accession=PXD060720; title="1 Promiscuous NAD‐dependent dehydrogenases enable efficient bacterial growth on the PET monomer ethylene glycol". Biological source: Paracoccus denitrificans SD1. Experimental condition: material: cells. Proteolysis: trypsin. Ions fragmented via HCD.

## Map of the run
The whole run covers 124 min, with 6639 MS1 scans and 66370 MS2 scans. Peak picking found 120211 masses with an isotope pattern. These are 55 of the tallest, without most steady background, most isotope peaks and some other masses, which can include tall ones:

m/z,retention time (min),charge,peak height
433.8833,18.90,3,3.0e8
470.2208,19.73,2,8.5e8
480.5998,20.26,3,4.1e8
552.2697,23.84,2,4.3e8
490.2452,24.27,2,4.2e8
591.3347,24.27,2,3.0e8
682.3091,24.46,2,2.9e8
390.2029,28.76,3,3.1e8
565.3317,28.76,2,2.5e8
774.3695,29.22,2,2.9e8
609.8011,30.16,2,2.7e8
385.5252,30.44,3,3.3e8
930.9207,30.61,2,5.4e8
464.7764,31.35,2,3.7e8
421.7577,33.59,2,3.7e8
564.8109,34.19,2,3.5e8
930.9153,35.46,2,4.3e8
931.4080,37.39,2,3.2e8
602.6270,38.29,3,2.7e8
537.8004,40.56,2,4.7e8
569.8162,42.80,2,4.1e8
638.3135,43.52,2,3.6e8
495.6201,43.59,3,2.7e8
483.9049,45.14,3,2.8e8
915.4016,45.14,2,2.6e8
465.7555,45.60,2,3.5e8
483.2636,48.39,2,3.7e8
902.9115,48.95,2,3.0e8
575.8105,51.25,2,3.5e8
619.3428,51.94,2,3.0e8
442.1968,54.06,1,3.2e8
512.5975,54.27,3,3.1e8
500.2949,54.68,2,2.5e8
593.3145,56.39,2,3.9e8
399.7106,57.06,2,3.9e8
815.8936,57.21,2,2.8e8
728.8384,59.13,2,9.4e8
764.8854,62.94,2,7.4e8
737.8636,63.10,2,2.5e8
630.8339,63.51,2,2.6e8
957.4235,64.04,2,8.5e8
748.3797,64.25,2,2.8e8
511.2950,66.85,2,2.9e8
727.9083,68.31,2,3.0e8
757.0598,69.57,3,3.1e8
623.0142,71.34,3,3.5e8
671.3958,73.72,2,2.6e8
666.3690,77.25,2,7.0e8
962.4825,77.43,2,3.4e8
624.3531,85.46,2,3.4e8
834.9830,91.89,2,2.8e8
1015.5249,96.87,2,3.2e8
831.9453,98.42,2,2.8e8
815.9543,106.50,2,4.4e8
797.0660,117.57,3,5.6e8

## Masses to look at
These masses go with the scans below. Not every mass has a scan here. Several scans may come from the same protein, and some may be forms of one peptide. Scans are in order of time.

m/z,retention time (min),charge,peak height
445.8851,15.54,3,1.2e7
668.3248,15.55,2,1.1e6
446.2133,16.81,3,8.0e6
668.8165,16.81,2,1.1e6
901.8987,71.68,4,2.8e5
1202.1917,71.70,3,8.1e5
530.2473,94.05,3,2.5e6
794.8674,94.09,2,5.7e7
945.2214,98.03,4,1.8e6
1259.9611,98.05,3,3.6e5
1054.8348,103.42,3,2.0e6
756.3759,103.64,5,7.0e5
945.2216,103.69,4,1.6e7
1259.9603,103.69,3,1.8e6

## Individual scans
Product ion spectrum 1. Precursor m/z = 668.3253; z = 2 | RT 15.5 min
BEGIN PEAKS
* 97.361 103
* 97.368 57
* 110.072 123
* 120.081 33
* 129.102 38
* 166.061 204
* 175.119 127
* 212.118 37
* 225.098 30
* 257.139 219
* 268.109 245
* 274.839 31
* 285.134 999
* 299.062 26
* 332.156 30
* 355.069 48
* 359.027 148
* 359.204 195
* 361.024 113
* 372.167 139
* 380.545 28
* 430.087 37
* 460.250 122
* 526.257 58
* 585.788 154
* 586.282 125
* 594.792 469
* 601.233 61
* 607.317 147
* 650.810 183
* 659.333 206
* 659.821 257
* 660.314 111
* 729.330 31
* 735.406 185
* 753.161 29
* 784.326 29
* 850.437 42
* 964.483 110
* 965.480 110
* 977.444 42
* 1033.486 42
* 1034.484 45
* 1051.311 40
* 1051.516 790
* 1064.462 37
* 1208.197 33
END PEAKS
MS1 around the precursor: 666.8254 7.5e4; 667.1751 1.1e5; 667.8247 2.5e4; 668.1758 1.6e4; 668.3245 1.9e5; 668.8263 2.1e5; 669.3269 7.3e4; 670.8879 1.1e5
Potential peptides:
1) FHSNDKFTPSR, probability 99%
Source protein: Extracellular solute-binding protein, family 5 (Pden_1671, A1B2M4)
Interpreted peaks: 110.072 [imm. H] | 120.081 [imm. F] | 175.119 [y1] | 225.098 [int. HS] | 257.139 [a2] | 285.134 [b2] | 359.204 [y3] | 372.167 [b3] | 460.250 [y4] | 526.257 [y9(2+)] | 585.788 [y10-18(2+)] | 586.282 [y10-17(2+)] | 594.792 [y10(2+)] | 601.233 [b5] | 607.317 [y5] | 659.821 [prec-17(2+)] | 729.330 [b6] | 735.406 [y6] | 850.437 [y7] | 964.483 [y8] | 965.480 [y8 13C] | 977.444 [b8] | 1034.484 [y9-17] | 1051.516 [y9]

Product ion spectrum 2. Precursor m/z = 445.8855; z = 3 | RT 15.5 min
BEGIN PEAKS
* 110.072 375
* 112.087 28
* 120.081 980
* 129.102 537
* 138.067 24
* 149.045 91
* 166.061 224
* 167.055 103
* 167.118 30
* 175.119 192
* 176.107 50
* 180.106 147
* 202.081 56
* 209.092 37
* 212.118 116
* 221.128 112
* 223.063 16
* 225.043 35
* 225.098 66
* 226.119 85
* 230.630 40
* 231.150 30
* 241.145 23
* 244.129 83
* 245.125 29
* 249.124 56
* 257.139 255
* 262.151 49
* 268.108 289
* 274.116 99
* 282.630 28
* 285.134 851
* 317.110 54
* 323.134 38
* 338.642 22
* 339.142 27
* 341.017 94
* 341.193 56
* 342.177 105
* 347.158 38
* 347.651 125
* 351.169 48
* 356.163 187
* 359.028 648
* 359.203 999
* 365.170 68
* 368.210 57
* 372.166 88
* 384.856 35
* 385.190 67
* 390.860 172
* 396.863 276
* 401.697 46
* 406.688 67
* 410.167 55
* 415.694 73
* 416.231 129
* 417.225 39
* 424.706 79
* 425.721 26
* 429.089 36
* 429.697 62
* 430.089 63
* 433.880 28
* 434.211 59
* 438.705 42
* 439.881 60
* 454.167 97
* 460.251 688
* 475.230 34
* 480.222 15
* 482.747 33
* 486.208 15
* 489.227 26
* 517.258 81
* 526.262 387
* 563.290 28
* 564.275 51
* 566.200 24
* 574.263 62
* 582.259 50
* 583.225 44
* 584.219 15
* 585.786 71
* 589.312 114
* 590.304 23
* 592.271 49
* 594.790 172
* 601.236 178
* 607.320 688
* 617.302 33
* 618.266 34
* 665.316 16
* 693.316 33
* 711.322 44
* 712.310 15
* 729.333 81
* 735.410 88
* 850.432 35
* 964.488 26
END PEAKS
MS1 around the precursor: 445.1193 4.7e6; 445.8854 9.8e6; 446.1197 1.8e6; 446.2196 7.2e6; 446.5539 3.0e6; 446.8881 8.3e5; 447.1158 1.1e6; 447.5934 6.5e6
The same neutral mass as scan 1, at another charge and at about the same time. The peaks in common include that scan's y1, y3, y4, y5, y6, y8, y9(2+) and y10(2+).
Potential peptides:
1) FHSNDKFTPSR, probability 99%
Source protein: Extracellular solute-binding protein, family 5 (Pden_1671, A1B2M4)
Interpreted peaks: 110.072 [imm. H] | 112.087 [imm. R-17] | 120.081 [imm. F] | 175.119 [y1] | 180.106 [y3(2+)] | 202.081 [int. SN] | 221.128 [int. FT-28] | 225.098 [int. HS] | 230.630 [y4(2+)] | 244.129 [int. DK] | 245.125 [y2-17] | 249.124 [int. FT] | 257.139 [a2] | 262.151 [y2] | 285.134 [b2] | 317.110 [int. SND] | 339.142 [int. HSN] | 341.193 [y3-18] | 342.177 [y3-17] | 356.163 [b6-18(2+)] | 359.203 [y3] | 365.170 [b6(2+)] | 368.210 [y6(2+)] | 372.166 [b3] | 396.863 [y10(3+)] | 425.721 [y7(2+)] | 429.697 [b7-18(2+)] | 438.705 [b7(2+)] | 439.881 [prec-18(3+)] | 454.167 [int. HSND] | 460.251 [y4] | 480.222 [b8-18(2+)] | 482.747 [y8(2+)] | 486.208 [b4] | 489.227 [b8(2+)] | 517.258 [y9-18(2+)] | 526.262 [y9(2+)] | 583.225 [b5-18] | 585.786 [y10-18(2+)] | 589.312 [y5-18] | 594.790 [y10(2+)] | 601.236 [b5] | 607.320 [y5] | 711.322 [b6-18] | 712.310 [b6-17] | 729.333 [b6] | 735.410 [y6] | 964.488 [y8]

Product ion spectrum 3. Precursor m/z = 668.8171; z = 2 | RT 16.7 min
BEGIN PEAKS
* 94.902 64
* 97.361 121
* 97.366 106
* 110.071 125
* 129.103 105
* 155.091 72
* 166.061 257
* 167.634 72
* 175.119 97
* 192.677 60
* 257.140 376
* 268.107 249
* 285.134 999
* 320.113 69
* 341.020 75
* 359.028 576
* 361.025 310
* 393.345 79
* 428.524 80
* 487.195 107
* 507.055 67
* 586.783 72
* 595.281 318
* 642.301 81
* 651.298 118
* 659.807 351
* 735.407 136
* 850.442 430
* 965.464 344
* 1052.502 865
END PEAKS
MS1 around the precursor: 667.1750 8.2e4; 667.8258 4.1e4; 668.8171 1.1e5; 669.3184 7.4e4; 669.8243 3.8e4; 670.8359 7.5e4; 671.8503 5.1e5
Compared with scan 1, the neutral mass is about 0.98 Da heavier. Recurring here: scan 1's b2, y1, y6 and y7. Shifted by that mass, divided by the ion's charge: scan 1's y8 to 965.464, y9 to 1052.502, y10(2+) to 595.281.
Potential peptides:
1) FHSN[Deamidated]DKFTPSR, probability 99%
Source protein: Extracellular solute-binding protein, family 5 (Pden_1671, A1B2M4)
Interpreted peaks: 110.071 [imm. H] | 175.119 [y1] | 257.140 [a2] | 285.134 [b2] | 487.195 [b4] | 595.281 [y10(2+)] | 659.807 [prec-18(2+)] | 735.407 [y6] | 850.442 [y7] | 965.464 [y8] | 1052.502 [y9]

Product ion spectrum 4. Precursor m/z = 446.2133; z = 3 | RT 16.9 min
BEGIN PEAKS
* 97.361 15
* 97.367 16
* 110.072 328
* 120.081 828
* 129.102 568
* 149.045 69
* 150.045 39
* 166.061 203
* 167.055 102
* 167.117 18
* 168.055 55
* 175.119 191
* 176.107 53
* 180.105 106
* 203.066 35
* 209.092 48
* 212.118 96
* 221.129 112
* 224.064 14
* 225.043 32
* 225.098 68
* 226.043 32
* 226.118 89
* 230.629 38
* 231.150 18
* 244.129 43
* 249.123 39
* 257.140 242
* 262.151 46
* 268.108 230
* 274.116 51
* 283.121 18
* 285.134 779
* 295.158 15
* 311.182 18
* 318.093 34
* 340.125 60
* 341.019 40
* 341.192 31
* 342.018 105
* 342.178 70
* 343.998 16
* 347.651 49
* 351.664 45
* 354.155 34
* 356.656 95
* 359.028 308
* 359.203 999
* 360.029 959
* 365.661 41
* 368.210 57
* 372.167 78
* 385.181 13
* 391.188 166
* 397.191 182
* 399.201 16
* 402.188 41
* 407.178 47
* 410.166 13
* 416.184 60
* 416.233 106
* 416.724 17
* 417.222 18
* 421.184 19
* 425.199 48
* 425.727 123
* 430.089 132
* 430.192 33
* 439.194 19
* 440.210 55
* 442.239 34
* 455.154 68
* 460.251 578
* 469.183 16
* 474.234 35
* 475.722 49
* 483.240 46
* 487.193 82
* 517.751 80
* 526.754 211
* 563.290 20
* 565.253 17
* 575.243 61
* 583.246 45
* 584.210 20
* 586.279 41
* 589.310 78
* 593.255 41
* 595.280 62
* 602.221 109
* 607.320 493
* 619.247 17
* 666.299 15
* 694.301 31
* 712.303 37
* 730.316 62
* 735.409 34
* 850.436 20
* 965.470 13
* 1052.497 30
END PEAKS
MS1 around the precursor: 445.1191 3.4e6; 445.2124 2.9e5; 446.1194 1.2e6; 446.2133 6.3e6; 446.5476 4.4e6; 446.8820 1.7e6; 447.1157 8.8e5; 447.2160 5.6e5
The same neutral mass as scan 3, in a different charge state and at about the same time. Recurring here: that scan's b2, b4, y1, y6, y7, y8, y9 and y10(2+).
Potential peptides:
1) FHSN[Deamidated]DKFTPSR, probability 99%
Source protein: Extracellular solute-binding protein, family 5 (Pden_1671, A1B2M4)
Interpreted peaks: 110.072 [imm. H] | 120.081 [imm. F] | 175.119 [y1] | 180.105 [y3(2+)] | 203.066 [int. SN[Deamidated]] | 221.129 [int. FT-28] | 225.098 [int. HS] | 230.629 [y4(2+)] | 244.129 [int. DK] | 249.123 [int. FT] | 257.140 [a2] | 262.151 [y2] | 285.134 [b2] | 295.158 [y5-18(2+)] | 318.093 [int. SN[Deamidated]D] | 340.125 [int. HSN[Deamidated]] | 341.192 [y3-18] | 342.178 [y3-17] | 354.155 [b3-18] | 356.656 [b6-18(2+)] | 359.203 [y3] | 365.661 [b6(2+)] | 368.210 [y6(2+)] | 372.167 [b3] | 397.191 [y10(3+)] | 416.724 [y7-18(2+)] | 425.727 [y7(2+)] | 430.192 [b7-18(2+)] | 439.194 [b7(2+)] | 440.210 [prec-18(3+)] | 442.239 [y4-18] | 455.154 [int. HSN[Deamidated]D] | 460.251 [y4] | 469.183 [b4-18] | 474.234 [y8-18(2+)] | 483.240 [y8(2+)] | 487.193 [b4] | 517.751 [y9-18(2+)] | 526.754 [y9(2+)] | 584.210 [b5-18] | 586.279 [y10-18(2+)] | 589.310 [y5-18] | 595.280 [y10(2+)] | 602.221 [b5] | 607.320 [y5] | 712.303 [b6-18] | 730.316 [b6] | 735.409 [y6] | 850.436 [y7] | 965.470 [y8] | 1052.497 [y9]

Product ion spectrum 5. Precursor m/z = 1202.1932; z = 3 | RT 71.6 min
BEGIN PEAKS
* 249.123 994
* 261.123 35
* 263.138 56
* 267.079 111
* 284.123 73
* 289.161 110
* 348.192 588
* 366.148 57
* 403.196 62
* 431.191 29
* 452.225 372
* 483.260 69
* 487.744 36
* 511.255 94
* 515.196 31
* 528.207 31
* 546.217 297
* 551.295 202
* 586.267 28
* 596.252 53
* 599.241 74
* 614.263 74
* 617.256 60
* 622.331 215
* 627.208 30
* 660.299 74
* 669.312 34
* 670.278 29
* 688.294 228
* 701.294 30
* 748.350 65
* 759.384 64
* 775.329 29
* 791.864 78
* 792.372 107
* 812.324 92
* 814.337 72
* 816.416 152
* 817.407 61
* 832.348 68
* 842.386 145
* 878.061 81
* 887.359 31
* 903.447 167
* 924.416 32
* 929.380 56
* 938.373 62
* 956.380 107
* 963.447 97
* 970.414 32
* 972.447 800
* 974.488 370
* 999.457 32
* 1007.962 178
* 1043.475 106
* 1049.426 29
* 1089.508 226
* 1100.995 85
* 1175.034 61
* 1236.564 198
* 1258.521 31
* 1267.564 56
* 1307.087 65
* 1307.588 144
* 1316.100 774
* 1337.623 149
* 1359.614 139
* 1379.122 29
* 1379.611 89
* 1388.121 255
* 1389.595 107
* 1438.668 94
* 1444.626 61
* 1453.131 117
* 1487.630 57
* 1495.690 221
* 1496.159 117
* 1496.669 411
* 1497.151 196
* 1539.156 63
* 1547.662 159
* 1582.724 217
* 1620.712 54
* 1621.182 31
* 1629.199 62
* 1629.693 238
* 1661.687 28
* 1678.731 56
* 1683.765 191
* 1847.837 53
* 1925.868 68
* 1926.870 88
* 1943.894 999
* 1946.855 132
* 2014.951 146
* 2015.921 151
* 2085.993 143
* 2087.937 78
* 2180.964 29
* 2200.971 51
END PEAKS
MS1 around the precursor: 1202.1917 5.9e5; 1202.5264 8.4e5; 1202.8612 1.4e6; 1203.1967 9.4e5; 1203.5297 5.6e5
Potential peptides:
1) TFVYCSEGSPEGFDAAPYTSGTTFDASGHAVYNR, probability 90%
Source protein: Extracellular solute-binding protein, family 5 (Pden_1671, A1B2M4)
Interpreted peaks: 249.123 [b2] | 261.123 [int. PY] | 263.138 [int. VY] | 267.079 [int. YC] | 284.123 [int. PEG] | 289.161 [y2] | 348.192 [b3] | 366.148 [int. VYC] | 403.196 [int. AAPY] | 431.191 [int. PEGF] | 452.225 [y3] | 483.260 [a4] | 487.744 [y9(2+)] | 511.255 [b4] | 546.217 [int. PEGFD] | 551.295 [y4] | 586.267 [a5] | 596.252 [b5-18] | 614.263 [b5] | 617.256 [int. PEGFDA] | 622.331 [y5] | 660.299 [y12-18(2+)] | 669.312 [y12(2+)] | 701.294 [b6] | 748.350 [y14(2+)] | 759.384 [y6] | 791.864 [y15(2+)] | 792.372 [y15(2+) 13C] | 812.324 [b7-18] | 816.416 [y7] | 842.386 [y16(2+)] | 887.359 [b8] | 903.447 [y8] | 956.380 [b9-18] | 963.447 [y18-18(2+)] | 972.447 [y18(2+)] | 974.488 [y9] | 999.457 [y19-17(2+)] | 1007.962 [y19(2+)] | 1043.475 [y20(2+)] | 1089.508 [y10] | 1100.995 [y21(2+)] | 1236.564 [y11] | 1267.564 [y24(2+)] | 1307.087 [y25-18(2+)] | 1307.588 [y25-17(2+)] | 1316.100 [y25(2+)] | 1337.623 [y12] | 1359.614 [y26(2+)] | 1379.122 [y27-18(2+)] | 1379.611 [y27-17(2+)] | 1388.121 [y27(2+)] | 1438.668 [y13] | 1487.630 [y29-17(2+)] | 1495.690 [y14] | 1496.159 [y29(2+)] | 1539.156 [y30-17(2+)] | 1547.662 [y30(2+)] | 1582.724 [y15] | 1629.199 [y31(2+)] | 1661.687 [b16] | 1678.731 [y32(2+)] | 1683.765 [y16] | 1925.868 [y18-18] | 1926.870 [y18-17] | 1943.894 [y18] | 2014.951 [y19] | 2085.993 [y20] | 2200.971 [y21]

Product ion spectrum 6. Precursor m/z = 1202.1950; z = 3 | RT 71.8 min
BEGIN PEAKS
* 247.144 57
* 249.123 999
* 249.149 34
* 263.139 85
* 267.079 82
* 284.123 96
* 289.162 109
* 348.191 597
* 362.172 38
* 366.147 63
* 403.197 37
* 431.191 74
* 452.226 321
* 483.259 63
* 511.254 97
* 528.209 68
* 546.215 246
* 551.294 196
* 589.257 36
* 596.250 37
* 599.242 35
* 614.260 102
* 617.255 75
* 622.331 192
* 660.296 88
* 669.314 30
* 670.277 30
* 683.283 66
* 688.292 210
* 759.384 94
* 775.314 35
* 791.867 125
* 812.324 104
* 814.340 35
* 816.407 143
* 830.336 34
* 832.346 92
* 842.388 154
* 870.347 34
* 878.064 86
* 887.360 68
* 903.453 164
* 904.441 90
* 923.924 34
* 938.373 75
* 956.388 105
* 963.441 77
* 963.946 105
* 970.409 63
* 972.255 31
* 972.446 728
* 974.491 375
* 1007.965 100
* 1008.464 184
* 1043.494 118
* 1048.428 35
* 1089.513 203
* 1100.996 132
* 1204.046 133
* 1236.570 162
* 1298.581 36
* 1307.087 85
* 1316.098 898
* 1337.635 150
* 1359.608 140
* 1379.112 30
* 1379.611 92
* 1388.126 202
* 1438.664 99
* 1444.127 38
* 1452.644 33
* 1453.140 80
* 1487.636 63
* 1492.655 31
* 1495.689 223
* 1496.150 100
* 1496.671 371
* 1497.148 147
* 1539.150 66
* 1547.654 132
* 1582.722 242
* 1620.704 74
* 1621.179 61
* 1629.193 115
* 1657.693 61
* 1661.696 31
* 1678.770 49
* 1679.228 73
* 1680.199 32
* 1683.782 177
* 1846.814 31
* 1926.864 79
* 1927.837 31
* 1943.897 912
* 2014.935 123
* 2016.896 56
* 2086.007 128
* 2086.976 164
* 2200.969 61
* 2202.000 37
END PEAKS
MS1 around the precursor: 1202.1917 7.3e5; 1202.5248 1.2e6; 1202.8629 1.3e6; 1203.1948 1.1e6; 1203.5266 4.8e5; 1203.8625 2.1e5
The same precursor as scan 5 and at about the same time. Recurring here: that scan's y21, y21(2+), y25(2+), y26(2+), y27(2+), y29(2+), y30(2+) and y31(2+).
Potential peptides:
1) TFVYCSEGSPEGFDAAPYTSGTTFDASGHAVYNR, probability 90%
Source protein: Extracellular solute-binding protein, family 5 (Pden_1671, A1B2M4)
Interpreted peaks: 247.144 [int. FV] | 249.123 [b2] | 263.139 [int. VY] | 267.079 [int. YC] | 284.123 [int. PEG] | 289.162 [y2] | 348.191 [b3] | 362.172 [int. PYT] | 366.147 [int. VYC] | 403.197 [int. AAPY] | 431.191 [int. PEGF] | 452.226 [y3] | 483.259 [a4] | 511.254 [b4] | 551.294 [y4] | 596.250 [b5-18] | 614.260 [b5] | 617.255 [int. PEGFDA] | 622.331 [y5] | 669.314 [y12(2+)] | 683.283 [b6-18] | 759.384 [y6] | 791.867 [y15(2+)] | 812.324 [b7-18] | 816.407 [y7] | 830.336 [b7] | 842.388 [y16(2+)] | 887.360 [b8] | 903.453 [y8] | 923.924 [y17(2+)] | 956.388 [b9-18] | 963.441 [y18-18(2+)] | 963.946 [y18-17(2+)] | 972.446 [y18(2+)] | 974.491 [y9] | 1007.965 [y19(2+)] | 1008.464 [y19(2+) 13C] | 1043.494 [y20(2+)] | 1089.513 [y10] | 1100.996 [y21(2+)] | 1236.570 [y11] | 1307.087 [y25-18(2+)] | 1316.098 [y25(2+)] | 1337.635 [y12] | 1359.608 [y26(2+)] | 1379.112 [y27-18(2+)] | 1379.611 [y27-17(2+)] | 1388.126 [y27(2+)] | 1438.664 [y13] | 1444.127 [y28-17(2+)] | 1452.644 [y28(2+)] | 1453.140 [y28(2+) 13C] | 1487.636 [y29-17(2+)] | 1495.689 [y14] | 1496.150 [y29(2+)] | 1539.150 [y30-17(2+)] | 1547.654 [y30(2+)] | 1582.722 [y15] | 1620.704 [y31-17(2+)] | 1629.193 [y31(2+)] | 1661.696 [b16] | 1683.782 [y16] | 1846.814 [y17] | 1926.864 [y18-17] | 1943.897 [y18] | 2014.935 [y19] | 2200.969 [y21]

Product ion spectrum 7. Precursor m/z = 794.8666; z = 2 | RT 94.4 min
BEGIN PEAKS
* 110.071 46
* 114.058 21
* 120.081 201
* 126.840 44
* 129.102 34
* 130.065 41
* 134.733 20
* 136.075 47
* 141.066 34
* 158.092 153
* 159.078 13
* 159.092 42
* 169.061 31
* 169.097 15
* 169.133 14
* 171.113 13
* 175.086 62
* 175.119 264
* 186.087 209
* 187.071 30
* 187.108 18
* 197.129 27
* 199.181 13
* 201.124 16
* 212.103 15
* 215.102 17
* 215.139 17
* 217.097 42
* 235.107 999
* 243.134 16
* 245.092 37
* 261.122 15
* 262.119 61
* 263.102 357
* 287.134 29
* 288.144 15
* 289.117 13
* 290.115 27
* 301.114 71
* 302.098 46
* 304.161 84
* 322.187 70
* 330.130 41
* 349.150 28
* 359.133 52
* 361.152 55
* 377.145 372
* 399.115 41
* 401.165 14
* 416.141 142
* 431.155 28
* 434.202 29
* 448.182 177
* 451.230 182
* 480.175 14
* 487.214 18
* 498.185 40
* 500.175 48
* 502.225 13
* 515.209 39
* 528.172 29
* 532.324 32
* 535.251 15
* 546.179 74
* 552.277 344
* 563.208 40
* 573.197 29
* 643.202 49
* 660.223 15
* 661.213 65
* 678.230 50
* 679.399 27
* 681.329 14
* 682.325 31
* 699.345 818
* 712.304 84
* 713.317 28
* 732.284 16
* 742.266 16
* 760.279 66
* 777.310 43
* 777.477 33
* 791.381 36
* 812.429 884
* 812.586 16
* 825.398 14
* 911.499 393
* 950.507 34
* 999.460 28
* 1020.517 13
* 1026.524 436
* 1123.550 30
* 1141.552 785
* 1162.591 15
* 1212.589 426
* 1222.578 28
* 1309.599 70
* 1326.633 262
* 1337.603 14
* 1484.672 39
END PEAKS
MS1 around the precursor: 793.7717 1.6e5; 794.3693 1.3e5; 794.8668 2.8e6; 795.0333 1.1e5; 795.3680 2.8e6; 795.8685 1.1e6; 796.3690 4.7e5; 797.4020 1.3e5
Potential peptides:
1) DFNADDVIFTFER, probability 99%
Source protein: Extracellular solute-binding protein, family 5 (Pden_1671, A1B2M4)
Interpreted peaks: 120.081 [imm. F] | 158.092 [y1-17] | 159.078 [int. AD-28] | 175.119 [y1] | 186.087 [int. NA] | 187.071 [int. AD] | 187.108 [int. DV-28] | 215.102 [int. DV] | 235.107 [a2] | 245.092 [b2-18] | 262.119 [int. FN] | 263.102 [b2] | 287.134 [y2-17] | 301.114 [int. NAD] | 302.098 [int. ADD] | 304.161 [y2] | 330.130 [int. DDV] | 349.150 [a3] | 359.133 [b3-18] | 377.145 [b3] | 401.165 [int. ADDV] | 416.141 [int. NADD] | 431.155 [b4-17] | 434.202 [y3-17] | 448.182 [b4] | 451.230 [y3] | 535.251 [y4-17] | 546.179 [b5-17] | 552.277 [y4] | 563.208 [b5] | 660.223 [b6-18] | 661.213 [b6-17] | 678.230 [b6] | 681.329 [y5-18] | 682.325 [y5-17] | 699.345 [y5] | 760.279 [b7-17] | 777.310 [b7] | 812.429 [y6] | 911.499 [y7] | 1026.524 [y8] | 1123.550 [y9-18] | 1141.552 [y9] | 1212.589 [y10] | 1309.599 [y11-17] | 1326.633 [y11]

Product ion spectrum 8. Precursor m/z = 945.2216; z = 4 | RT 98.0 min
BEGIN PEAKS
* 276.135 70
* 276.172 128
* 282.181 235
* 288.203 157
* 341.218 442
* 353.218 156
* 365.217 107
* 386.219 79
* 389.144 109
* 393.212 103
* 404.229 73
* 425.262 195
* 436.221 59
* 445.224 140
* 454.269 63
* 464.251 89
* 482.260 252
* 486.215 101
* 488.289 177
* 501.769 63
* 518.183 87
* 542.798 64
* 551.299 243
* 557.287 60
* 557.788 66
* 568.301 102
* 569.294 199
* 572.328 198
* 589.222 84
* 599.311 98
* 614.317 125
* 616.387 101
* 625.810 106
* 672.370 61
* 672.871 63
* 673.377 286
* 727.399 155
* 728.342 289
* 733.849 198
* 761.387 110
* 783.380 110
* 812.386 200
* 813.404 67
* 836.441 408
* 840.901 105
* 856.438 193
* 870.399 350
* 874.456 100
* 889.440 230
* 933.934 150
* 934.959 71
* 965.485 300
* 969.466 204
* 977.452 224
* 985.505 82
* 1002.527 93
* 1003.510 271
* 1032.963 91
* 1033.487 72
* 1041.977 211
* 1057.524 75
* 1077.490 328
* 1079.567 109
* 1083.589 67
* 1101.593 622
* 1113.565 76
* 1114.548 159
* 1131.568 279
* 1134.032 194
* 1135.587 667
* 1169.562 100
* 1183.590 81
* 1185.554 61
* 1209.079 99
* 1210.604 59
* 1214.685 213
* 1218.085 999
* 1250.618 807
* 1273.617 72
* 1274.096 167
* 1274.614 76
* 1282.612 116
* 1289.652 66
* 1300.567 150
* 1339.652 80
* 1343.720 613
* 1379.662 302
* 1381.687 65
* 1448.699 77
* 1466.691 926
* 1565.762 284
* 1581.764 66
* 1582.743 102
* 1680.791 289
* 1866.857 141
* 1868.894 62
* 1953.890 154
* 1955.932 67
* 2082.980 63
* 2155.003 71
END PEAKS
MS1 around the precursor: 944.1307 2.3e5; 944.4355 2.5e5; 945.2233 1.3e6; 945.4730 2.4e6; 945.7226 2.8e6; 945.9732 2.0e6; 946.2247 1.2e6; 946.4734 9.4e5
Potential peptides:
1) LVQFKPGTTEIEPALAESWDVSEDGLEYTFHLR, probability 99%
Source protein: Extracellular solute-binding protein, family 5 (Pden_1671, A1B2M4)
Interpreted peaks: 276.135 [int. QF] | 276.172 [int. FK] | 282.181 [int. PAL] | 288.203 [y2] | 341.218 [b3] | 353.218 [int. PALA] | 389.144 [int. SWD] | 404.229 [int. QFK] | 425.262 [y3] | 482.260 [int. PALAE] | 488.289 [b4] | 551.299 [b10(2+)] | 568.301 [y9(2+)] | 569.294 [int. PALAES] | 572.328 [y4] | 616.387 [b5] | 625.810 [y10(2+)] | 672.370 [b12(2+)] | 672.871 [b12(2+) 13C] | 673.377 [y5] | 733.849 [y12(2+)] | 783.380 [y13(2+)] | 812.386 [y21(3+)] | 836.441 [y6] | 840.901 [y14(2+)] | 933.934 [y15(2+)] | 965.485 [y7] | 977.452 [y16(2+)] | 1032.963 [y17-18(2+)] | 1041.977 [y17(2+)] | 1077.490 [y18(2+)] | 1083.589 [b10-18] | 1101.593 [b10] | 1134.032 [y19(2+)] | 1135.587 [y9] | 1169.562 [y20(2+)] | 1209.079 [y21-18(2+)] | 1214.685 [b11] | 1218.085 [y21(2+)] | 1250.618 [y10] | 1274.096 [y22-17(2+)] | 1282.612 [y22(2+)] | 1343.720 [b12] | 1379.662 [y11] | 1448.699 [y12-18] | 1466.691 [y12] | 1565.762 [y13] | 1581.764 [y28(2+)] | 1680.791 [y14] | 1866.857 [y15] | 1953.890 [y16]

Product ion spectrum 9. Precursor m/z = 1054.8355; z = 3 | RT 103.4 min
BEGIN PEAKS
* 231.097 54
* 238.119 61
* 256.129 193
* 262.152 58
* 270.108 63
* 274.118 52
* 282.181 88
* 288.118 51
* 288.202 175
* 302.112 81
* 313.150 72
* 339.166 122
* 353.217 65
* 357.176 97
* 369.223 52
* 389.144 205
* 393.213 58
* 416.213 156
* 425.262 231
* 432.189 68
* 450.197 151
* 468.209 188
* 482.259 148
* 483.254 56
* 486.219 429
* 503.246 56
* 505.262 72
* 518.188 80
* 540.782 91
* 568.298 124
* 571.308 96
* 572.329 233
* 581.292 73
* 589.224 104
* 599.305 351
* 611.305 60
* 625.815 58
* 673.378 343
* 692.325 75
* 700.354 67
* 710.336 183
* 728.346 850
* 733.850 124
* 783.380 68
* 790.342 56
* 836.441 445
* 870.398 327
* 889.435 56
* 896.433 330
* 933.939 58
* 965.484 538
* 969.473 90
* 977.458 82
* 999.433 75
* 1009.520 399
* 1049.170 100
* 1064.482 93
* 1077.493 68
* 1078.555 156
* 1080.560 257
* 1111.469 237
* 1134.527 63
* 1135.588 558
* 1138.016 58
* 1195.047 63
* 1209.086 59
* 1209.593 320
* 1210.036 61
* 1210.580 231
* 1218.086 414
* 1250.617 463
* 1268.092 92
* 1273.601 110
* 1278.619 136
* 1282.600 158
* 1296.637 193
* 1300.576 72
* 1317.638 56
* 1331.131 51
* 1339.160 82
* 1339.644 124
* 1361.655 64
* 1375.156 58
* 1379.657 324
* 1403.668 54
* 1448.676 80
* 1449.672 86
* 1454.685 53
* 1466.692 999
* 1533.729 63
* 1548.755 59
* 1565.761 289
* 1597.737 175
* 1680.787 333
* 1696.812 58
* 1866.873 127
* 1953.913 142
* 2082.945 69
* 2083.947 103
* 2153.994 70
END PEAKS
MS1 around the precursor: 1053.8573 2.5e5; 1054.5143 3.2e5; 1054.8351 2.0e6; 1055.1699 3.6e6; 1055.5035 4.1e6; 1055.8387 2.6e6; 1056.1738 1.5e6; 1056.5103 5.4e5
Relative to scan 8, this peptide measures about 615.37 Da lighter. Recurring here: that scan's y14, y15, y15(2+), y16, y16(2+), y18(2+), y21(2+) and y22(2+). Moved by the same mass: scan 8's b10 to 486.219 (b5 here), b11 to 599.305 (b6 here), b12 to 728.346 (b7 here).
Potential peptides:
1) PGTTEIEPALAESWDVSEDGLEYTFHLR, probability 99%
Source protein: Extracellular solute-binding protein, family 5 (Pden_1671, A1B2M4)
Interpreted peaks: 231.097 [int. TE] | 238.119 [b3-18] | 256.129 [b3] | 270.108 [int. AES-18] | 274.118 [int. SW] | 282.181 [int. PAL] | 288.118 [int. AES] | 288.202 [y2] | 302.112 [int. WD] | 339.166 [b4-18] | 353.217 [int. PALA] | 357.176 [b4] | 389.144 [int. SWD] | 425.262 [y3] | 468.209 [b5-18] | 482.259 [int. PALAE] | 486.219 [b5] | 518.188 [int. ESWD] | 568.298 [y9(2+)] | 571.308 [a6] | 572.329 [y4] | 581.292 [b6-18] | 599.305 [b6] | 625.815 [y10(2+)] | 673.378 [y5] | 700.354 [a7] | 710.336 [b7-18] | 728.346 [b7] | 733.850 [y12(2+)] | 783.380 [y13(2+)] | 836.441 [y6] | 896.433 [b9] | 933.939 [y15(2+)] | 965.484 [y7] | 977.458 [y16(2+)] | 1009.520 [b10] | 1049.170 [prec-17(3+)] | 1077.493 [y18(2+)] | 1078.555 [y8] | 1080.560 [b11] | 1135.588 [y9] | 1209.086 [y21-18(2+)] | 1209.593 [b12] | 1218.086 [y21(2+)] | 1250.617 [y10] | 1273.601 [y22-18(2+)] | 1278.619 [b13-18] | 1282.600 [y22(2+)] | 1296.637 [b13] | 1361.655 [y11-18] | 1379.657 [y11] | 1403.668 [y24(2+)] | 1448.676 [y12-18] | 1449.672 [y12-17] | 1466.692 [y12] | 1565.761 [y13] | 1597.737 [b15] | 1680.787 [y14] | 1696.812 [b16] | 1866.873 [y15] | 1953.913 [y16] | 2082.945 [y17] | 2083.947 [y17 13C] | 2153.994 [y18]

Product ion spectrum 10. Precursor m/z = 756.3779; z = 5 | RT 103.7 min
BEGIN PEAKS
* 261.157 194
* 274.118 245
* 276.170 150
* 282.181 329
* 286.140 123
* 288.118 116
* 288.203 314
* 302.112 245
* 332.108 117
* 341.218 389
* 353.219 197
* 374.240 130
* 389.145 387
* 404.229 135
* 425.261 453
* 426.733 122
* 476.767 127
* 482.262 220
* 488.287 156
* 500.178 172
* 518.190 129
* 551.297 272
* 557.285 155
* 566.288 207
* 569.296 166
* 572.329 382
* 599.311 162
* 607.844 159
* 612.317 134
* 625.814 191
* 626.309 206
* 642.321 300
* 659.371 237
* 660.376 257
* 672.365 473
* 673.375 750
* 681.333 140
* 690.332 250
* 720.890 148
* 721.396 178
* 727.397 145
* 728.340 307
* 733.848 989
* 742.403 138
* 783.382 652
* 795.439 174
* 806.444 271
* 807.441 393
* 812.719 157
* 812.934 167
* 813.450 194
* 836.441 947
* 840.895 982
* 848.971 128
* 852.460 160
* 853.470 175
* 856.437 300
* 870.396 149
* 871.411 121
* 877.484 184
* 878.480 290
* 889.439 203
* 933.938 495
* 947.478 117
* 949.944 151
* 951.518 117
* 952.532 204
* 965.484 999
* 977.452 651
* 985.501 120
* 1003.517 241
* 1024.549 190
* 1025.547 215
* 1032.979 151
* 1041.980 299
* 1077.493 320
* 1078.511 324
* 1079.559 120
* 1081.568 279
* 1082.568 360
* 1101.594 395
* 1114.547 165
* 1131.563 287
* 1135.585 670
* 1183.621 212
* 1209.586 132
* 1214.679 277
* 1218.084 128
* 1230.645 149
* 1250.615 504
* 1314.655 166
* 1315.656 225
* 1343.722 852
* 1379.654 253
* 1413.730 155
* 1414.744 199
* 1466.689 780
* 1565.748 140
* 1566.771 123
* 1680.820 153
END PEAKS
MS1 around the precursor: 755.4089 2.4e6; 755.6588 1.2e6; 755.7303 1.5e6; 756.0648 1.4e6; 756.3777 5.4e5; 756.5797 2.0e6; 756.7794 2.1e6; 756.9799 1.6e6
Same neutral mass as scan 8, at another charge, but 6 min later. Recurring here: scan 8's y13, y13(2+), y14(2+), y15(2+), y16(2+), y17(2+), y18(2+) and y21(2+).
Potential peptides:
1) LVQFKPGTTEIEPALAESWDVSEDGLEYTFHLR, probability 99%
Source protein: Extracellular solute-binding protein, family 5 (Pden_1671, A1B2M4)
Interpreted peaks: 274.118 [int. SW] | 276.170 [int. FK] | 282.181 [int. PAL] | 286.140 [int. DGL] | 288.118 [int. AES] | 288.203 [y2] | 302.112 [int. WD] | 332.108 [int. SED] | 341.218 [b3] | 353.219 [int. PALA] | 389.145 [int. SWD] | 404.229 [int. QFK] | 425.261 [y3] | 482.262 [int. PALAE] | 488.287 [b4] | 518.190 [int. ESWD] | 551.297 [b10(2+)] | 569.296 [int. PALAES] | 572.329 [y4] | 607.844 [b11(2+)] | 625.814 [y10(2+)] | 672.365 [b12(2+)] | 673.375 [y5] | 681.333 [y11-18(2+)] | 690.332 [y11(2+)] | 720.890 [b13(2+)] | 721.396 [b13(2+) 13C] | 733.848 [y12(2+)] | 783.382 [y13(2+)] | 836.441 [y6] | 840.895 [y14(2+)] | 933.938 [y15(2+)] | 947.478 [y7-18] | 965.484 [y7] | 977.452 [y16(2+)] | 1032.979 [y17-18(2+)] | 1041.980 [y17(2+)] | 1077.493 [y18(2+)] | 1101.594 [b10] | 1135.585 [y9] | 1214.679 [b11] | 1218.084 [y21(2+)] | 1250.615 [y10] | 1343.722 [b12] | 1379.654 [y11] | 1466.689 [y12] | 1565.748 [y13]

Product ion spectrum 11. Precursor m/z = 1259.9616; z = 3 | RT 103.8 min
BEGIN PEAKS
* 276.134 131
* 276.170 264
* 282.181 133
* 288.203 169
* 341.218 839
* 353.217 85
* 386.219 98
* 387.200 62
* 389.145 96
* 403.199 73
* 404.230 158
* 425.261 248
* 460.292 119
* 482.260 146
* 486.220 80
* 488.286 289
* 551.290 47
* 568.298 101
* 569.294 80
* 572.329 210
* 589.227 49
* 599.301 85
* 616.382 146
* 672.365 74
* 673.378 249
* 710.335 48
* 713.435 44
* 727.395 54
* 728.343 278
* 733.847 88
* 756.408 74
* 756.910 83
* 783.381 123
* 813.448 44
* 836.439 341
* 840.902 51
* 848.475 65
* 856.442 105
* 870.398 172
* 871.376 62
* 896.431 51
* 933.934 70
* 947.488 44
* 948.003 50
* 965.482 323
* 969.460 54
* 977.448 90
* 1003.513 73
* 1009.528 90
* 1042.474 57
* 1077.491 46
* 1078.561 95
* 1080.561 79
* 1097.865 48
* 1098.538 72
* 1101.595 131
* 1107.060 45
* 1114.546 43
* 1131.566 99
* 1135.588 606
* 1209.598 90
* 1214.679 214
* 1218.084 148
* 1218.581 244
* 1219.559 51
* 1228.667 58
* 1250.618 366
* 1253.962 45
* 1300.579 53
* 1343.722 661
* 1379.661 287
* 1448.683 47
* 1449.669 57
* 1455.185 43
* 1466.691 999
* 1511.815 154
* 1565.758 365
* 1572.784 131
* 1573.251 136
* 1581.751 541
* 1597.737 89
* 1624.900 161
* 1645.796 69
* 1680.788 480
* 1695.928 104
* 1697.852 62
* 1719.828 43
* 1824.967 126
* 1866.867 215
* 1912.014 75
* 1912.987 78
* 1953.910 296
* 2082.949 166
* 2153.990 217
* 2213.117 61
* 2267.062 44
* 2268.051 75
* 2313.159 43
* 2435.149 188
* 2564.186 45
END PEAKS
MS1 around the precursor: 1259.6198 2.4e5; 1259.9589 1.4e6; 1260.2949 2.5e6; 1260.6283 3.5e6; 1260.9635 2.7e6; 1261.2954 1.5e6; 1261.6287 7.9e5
The same neutral mass as scan 8, at another charge, but 6 min later. The peaks in common include scan 8's y14(2+), y15, y15(2+), y16, y16(2+), y18(2+), y21(2+) and y28(2+).
Potential peptides:
1) LVQFKPGTTEIEPALAESWDVSEDGLEYTFHLR, probability 99%
Source protein: Extracellular solute-binding protein, family 5 (Pden_1671, A1B2M4)
Interpreted peaks: 276.134 [int. QF] | 276.170 [int. FK] | 282.181 [int. PAL] | 288.203 [y2] | 341.218 [b3] | 353.217 [int. PALA] | 389.145 [int. SWD] | 404.230 [int. QFK] | 425.261 [y3] | 460.292 [a4] | 482.260 [int. PALAE] | 486.220 [int. PGTTE] | 488.286 [b4] | 568.298 [y9(2+)] | 569.294 [int. PALAES] | 572.329 [y4] | 599.301 [int. PGTTEI] | 616.382 [b5] | 672.365 [b12(2+)] | 673.378 [y5] | 713.435 [b6] | 733.847 [y12(2+)] | 756.408 [b14(2+)] | 756.910 [b14(2+) 13C] | 783.381 [y13(2+)] | 836.439 [y6] | 840.902 [y14(2+)] | 848.475 [b16(2+)] | 933.934 [y15(2+)] | 948.003 [b18-17(2+)] | 965.482 [y7] | 977.448 [y16(2+)] | 1077.491 [y18(2+)] | 1078.561 [y8] | 1098.538 [b20-17(2+)] | 1101.595 [b10] | 1107.060 [b20(2+)] | 1135.588 [y9] | 1214.679 [b11] | 1218.084 [y21(2+)] | 1218.581 [y21(2+) 13C] | 1250.618 [y10] | 1253.962 [prec-18(3+)] | 1343.722 [b12] | 1379.661 [y11] | 1448.683 [y12-18] | 1449.669 [y12-17] | 1466.691 [y12] | 1511.815 [b14] | 1565.758 [y13] | 1573.251 [y28-17(2+)] | 1581.751 [y28(2+)] | 1624.900 [b15] | 1645.796 [y29(2+)] | 1680.788 [y14] | 1695.928 [b16] | 1824.967 [b17] | 1866.867 [y15] | 1912.014 [b18] | 1953.910 [y16] | 2082.949 [y17] | 2153.990 [y18] | 2213.117 [b20] | 2267.062 [y19] | 2268.051 [y19 13C] | 2435.149 [y21] | 2564.186 [y22]

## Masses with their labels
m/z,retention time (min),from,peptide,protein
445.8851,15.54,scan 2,FHSNDKFTPSR,"Extracellular solute-binding protein, family 5 (A1B2M4)"
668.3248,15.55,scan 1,FHSNDKFTPSR,"Extracellular solute-binding protein, family 5 (A1B2M4)"
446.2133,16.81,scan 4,FHSN[Deamidated]DKFTPSR,"Extracellular solute-binding protein, family 5 (A1B2M4)"
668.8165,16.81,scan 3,FHSN[Deamidated]DKFTPSR,"Extracellular solute-binding protein, family 5 (A1B2M4)"
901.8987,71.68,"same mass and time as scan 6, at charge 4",TFVYCSEGSPEGFDAAPYTSGTTFDASGHAVYNR,"Extracellular solute-binding protein, family 5 (A1B2M4)"
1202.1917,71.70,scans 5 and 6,TFVYCSEGSPEGFDAAPYTSGTTFDASGHAVYNR,"Extracellular solute-binding protein, family 5 (A1B2M4)"
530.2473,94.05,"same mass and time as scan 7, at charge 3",DFNADDVIFTFER,"Extracellular solute-binding protein, family 5 (A1B2M4)"
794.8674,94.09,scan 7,DFNADDVIFTFER,"Extracellular solute-binding protein, family 5 (A1B2M4)"
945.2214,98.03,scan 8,LVQFKPGTTEIEPALAESWDVSEDGLEYTFHLR,"Extracellular solute-binding protein, family 5 (A1B2M4)"
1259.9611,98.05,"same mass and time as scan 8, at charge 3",LVQFKPGTTEIEPALAESWDVSEDGLEYTFHLR,"Extracellular solute-binding protein, family 5 (A1B2M4)"
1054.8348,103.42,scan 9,PGTTEIEPALAESWDVSEDGLEYTFHLR,"Extracellular solute-binding protein, family 5 (A1B2M4)"
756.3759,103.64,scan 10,LVQFKPGTTEIEPALAESWDVSEDGLEYTFHLR,"Extracellular solute-binding protein, family 5 (A1B2M4)"
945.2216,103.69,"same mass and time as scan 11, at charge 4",LVQFKPGTTEIEPALAESWDVSEDGLEYTFHLR,"Extracellular solute-binding protein, family 5 (A1B2M4)"
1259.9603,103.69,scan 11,LVQFKPGTTEIEPALAESWDVSEDGLEYTFHLR,"Extracellular solute-binding protein, family 5 (A1B2M4)"

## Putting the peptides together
- Scans 1, 2, 3, 4, 5, 6, 7, 8, 9, 10 and 11: 5 peptides of Extracellular solute-binding protein, family 5 (Pden_1671, A1B2M4). These scans cover residues 30-96 and 101-124 of its 538 residues.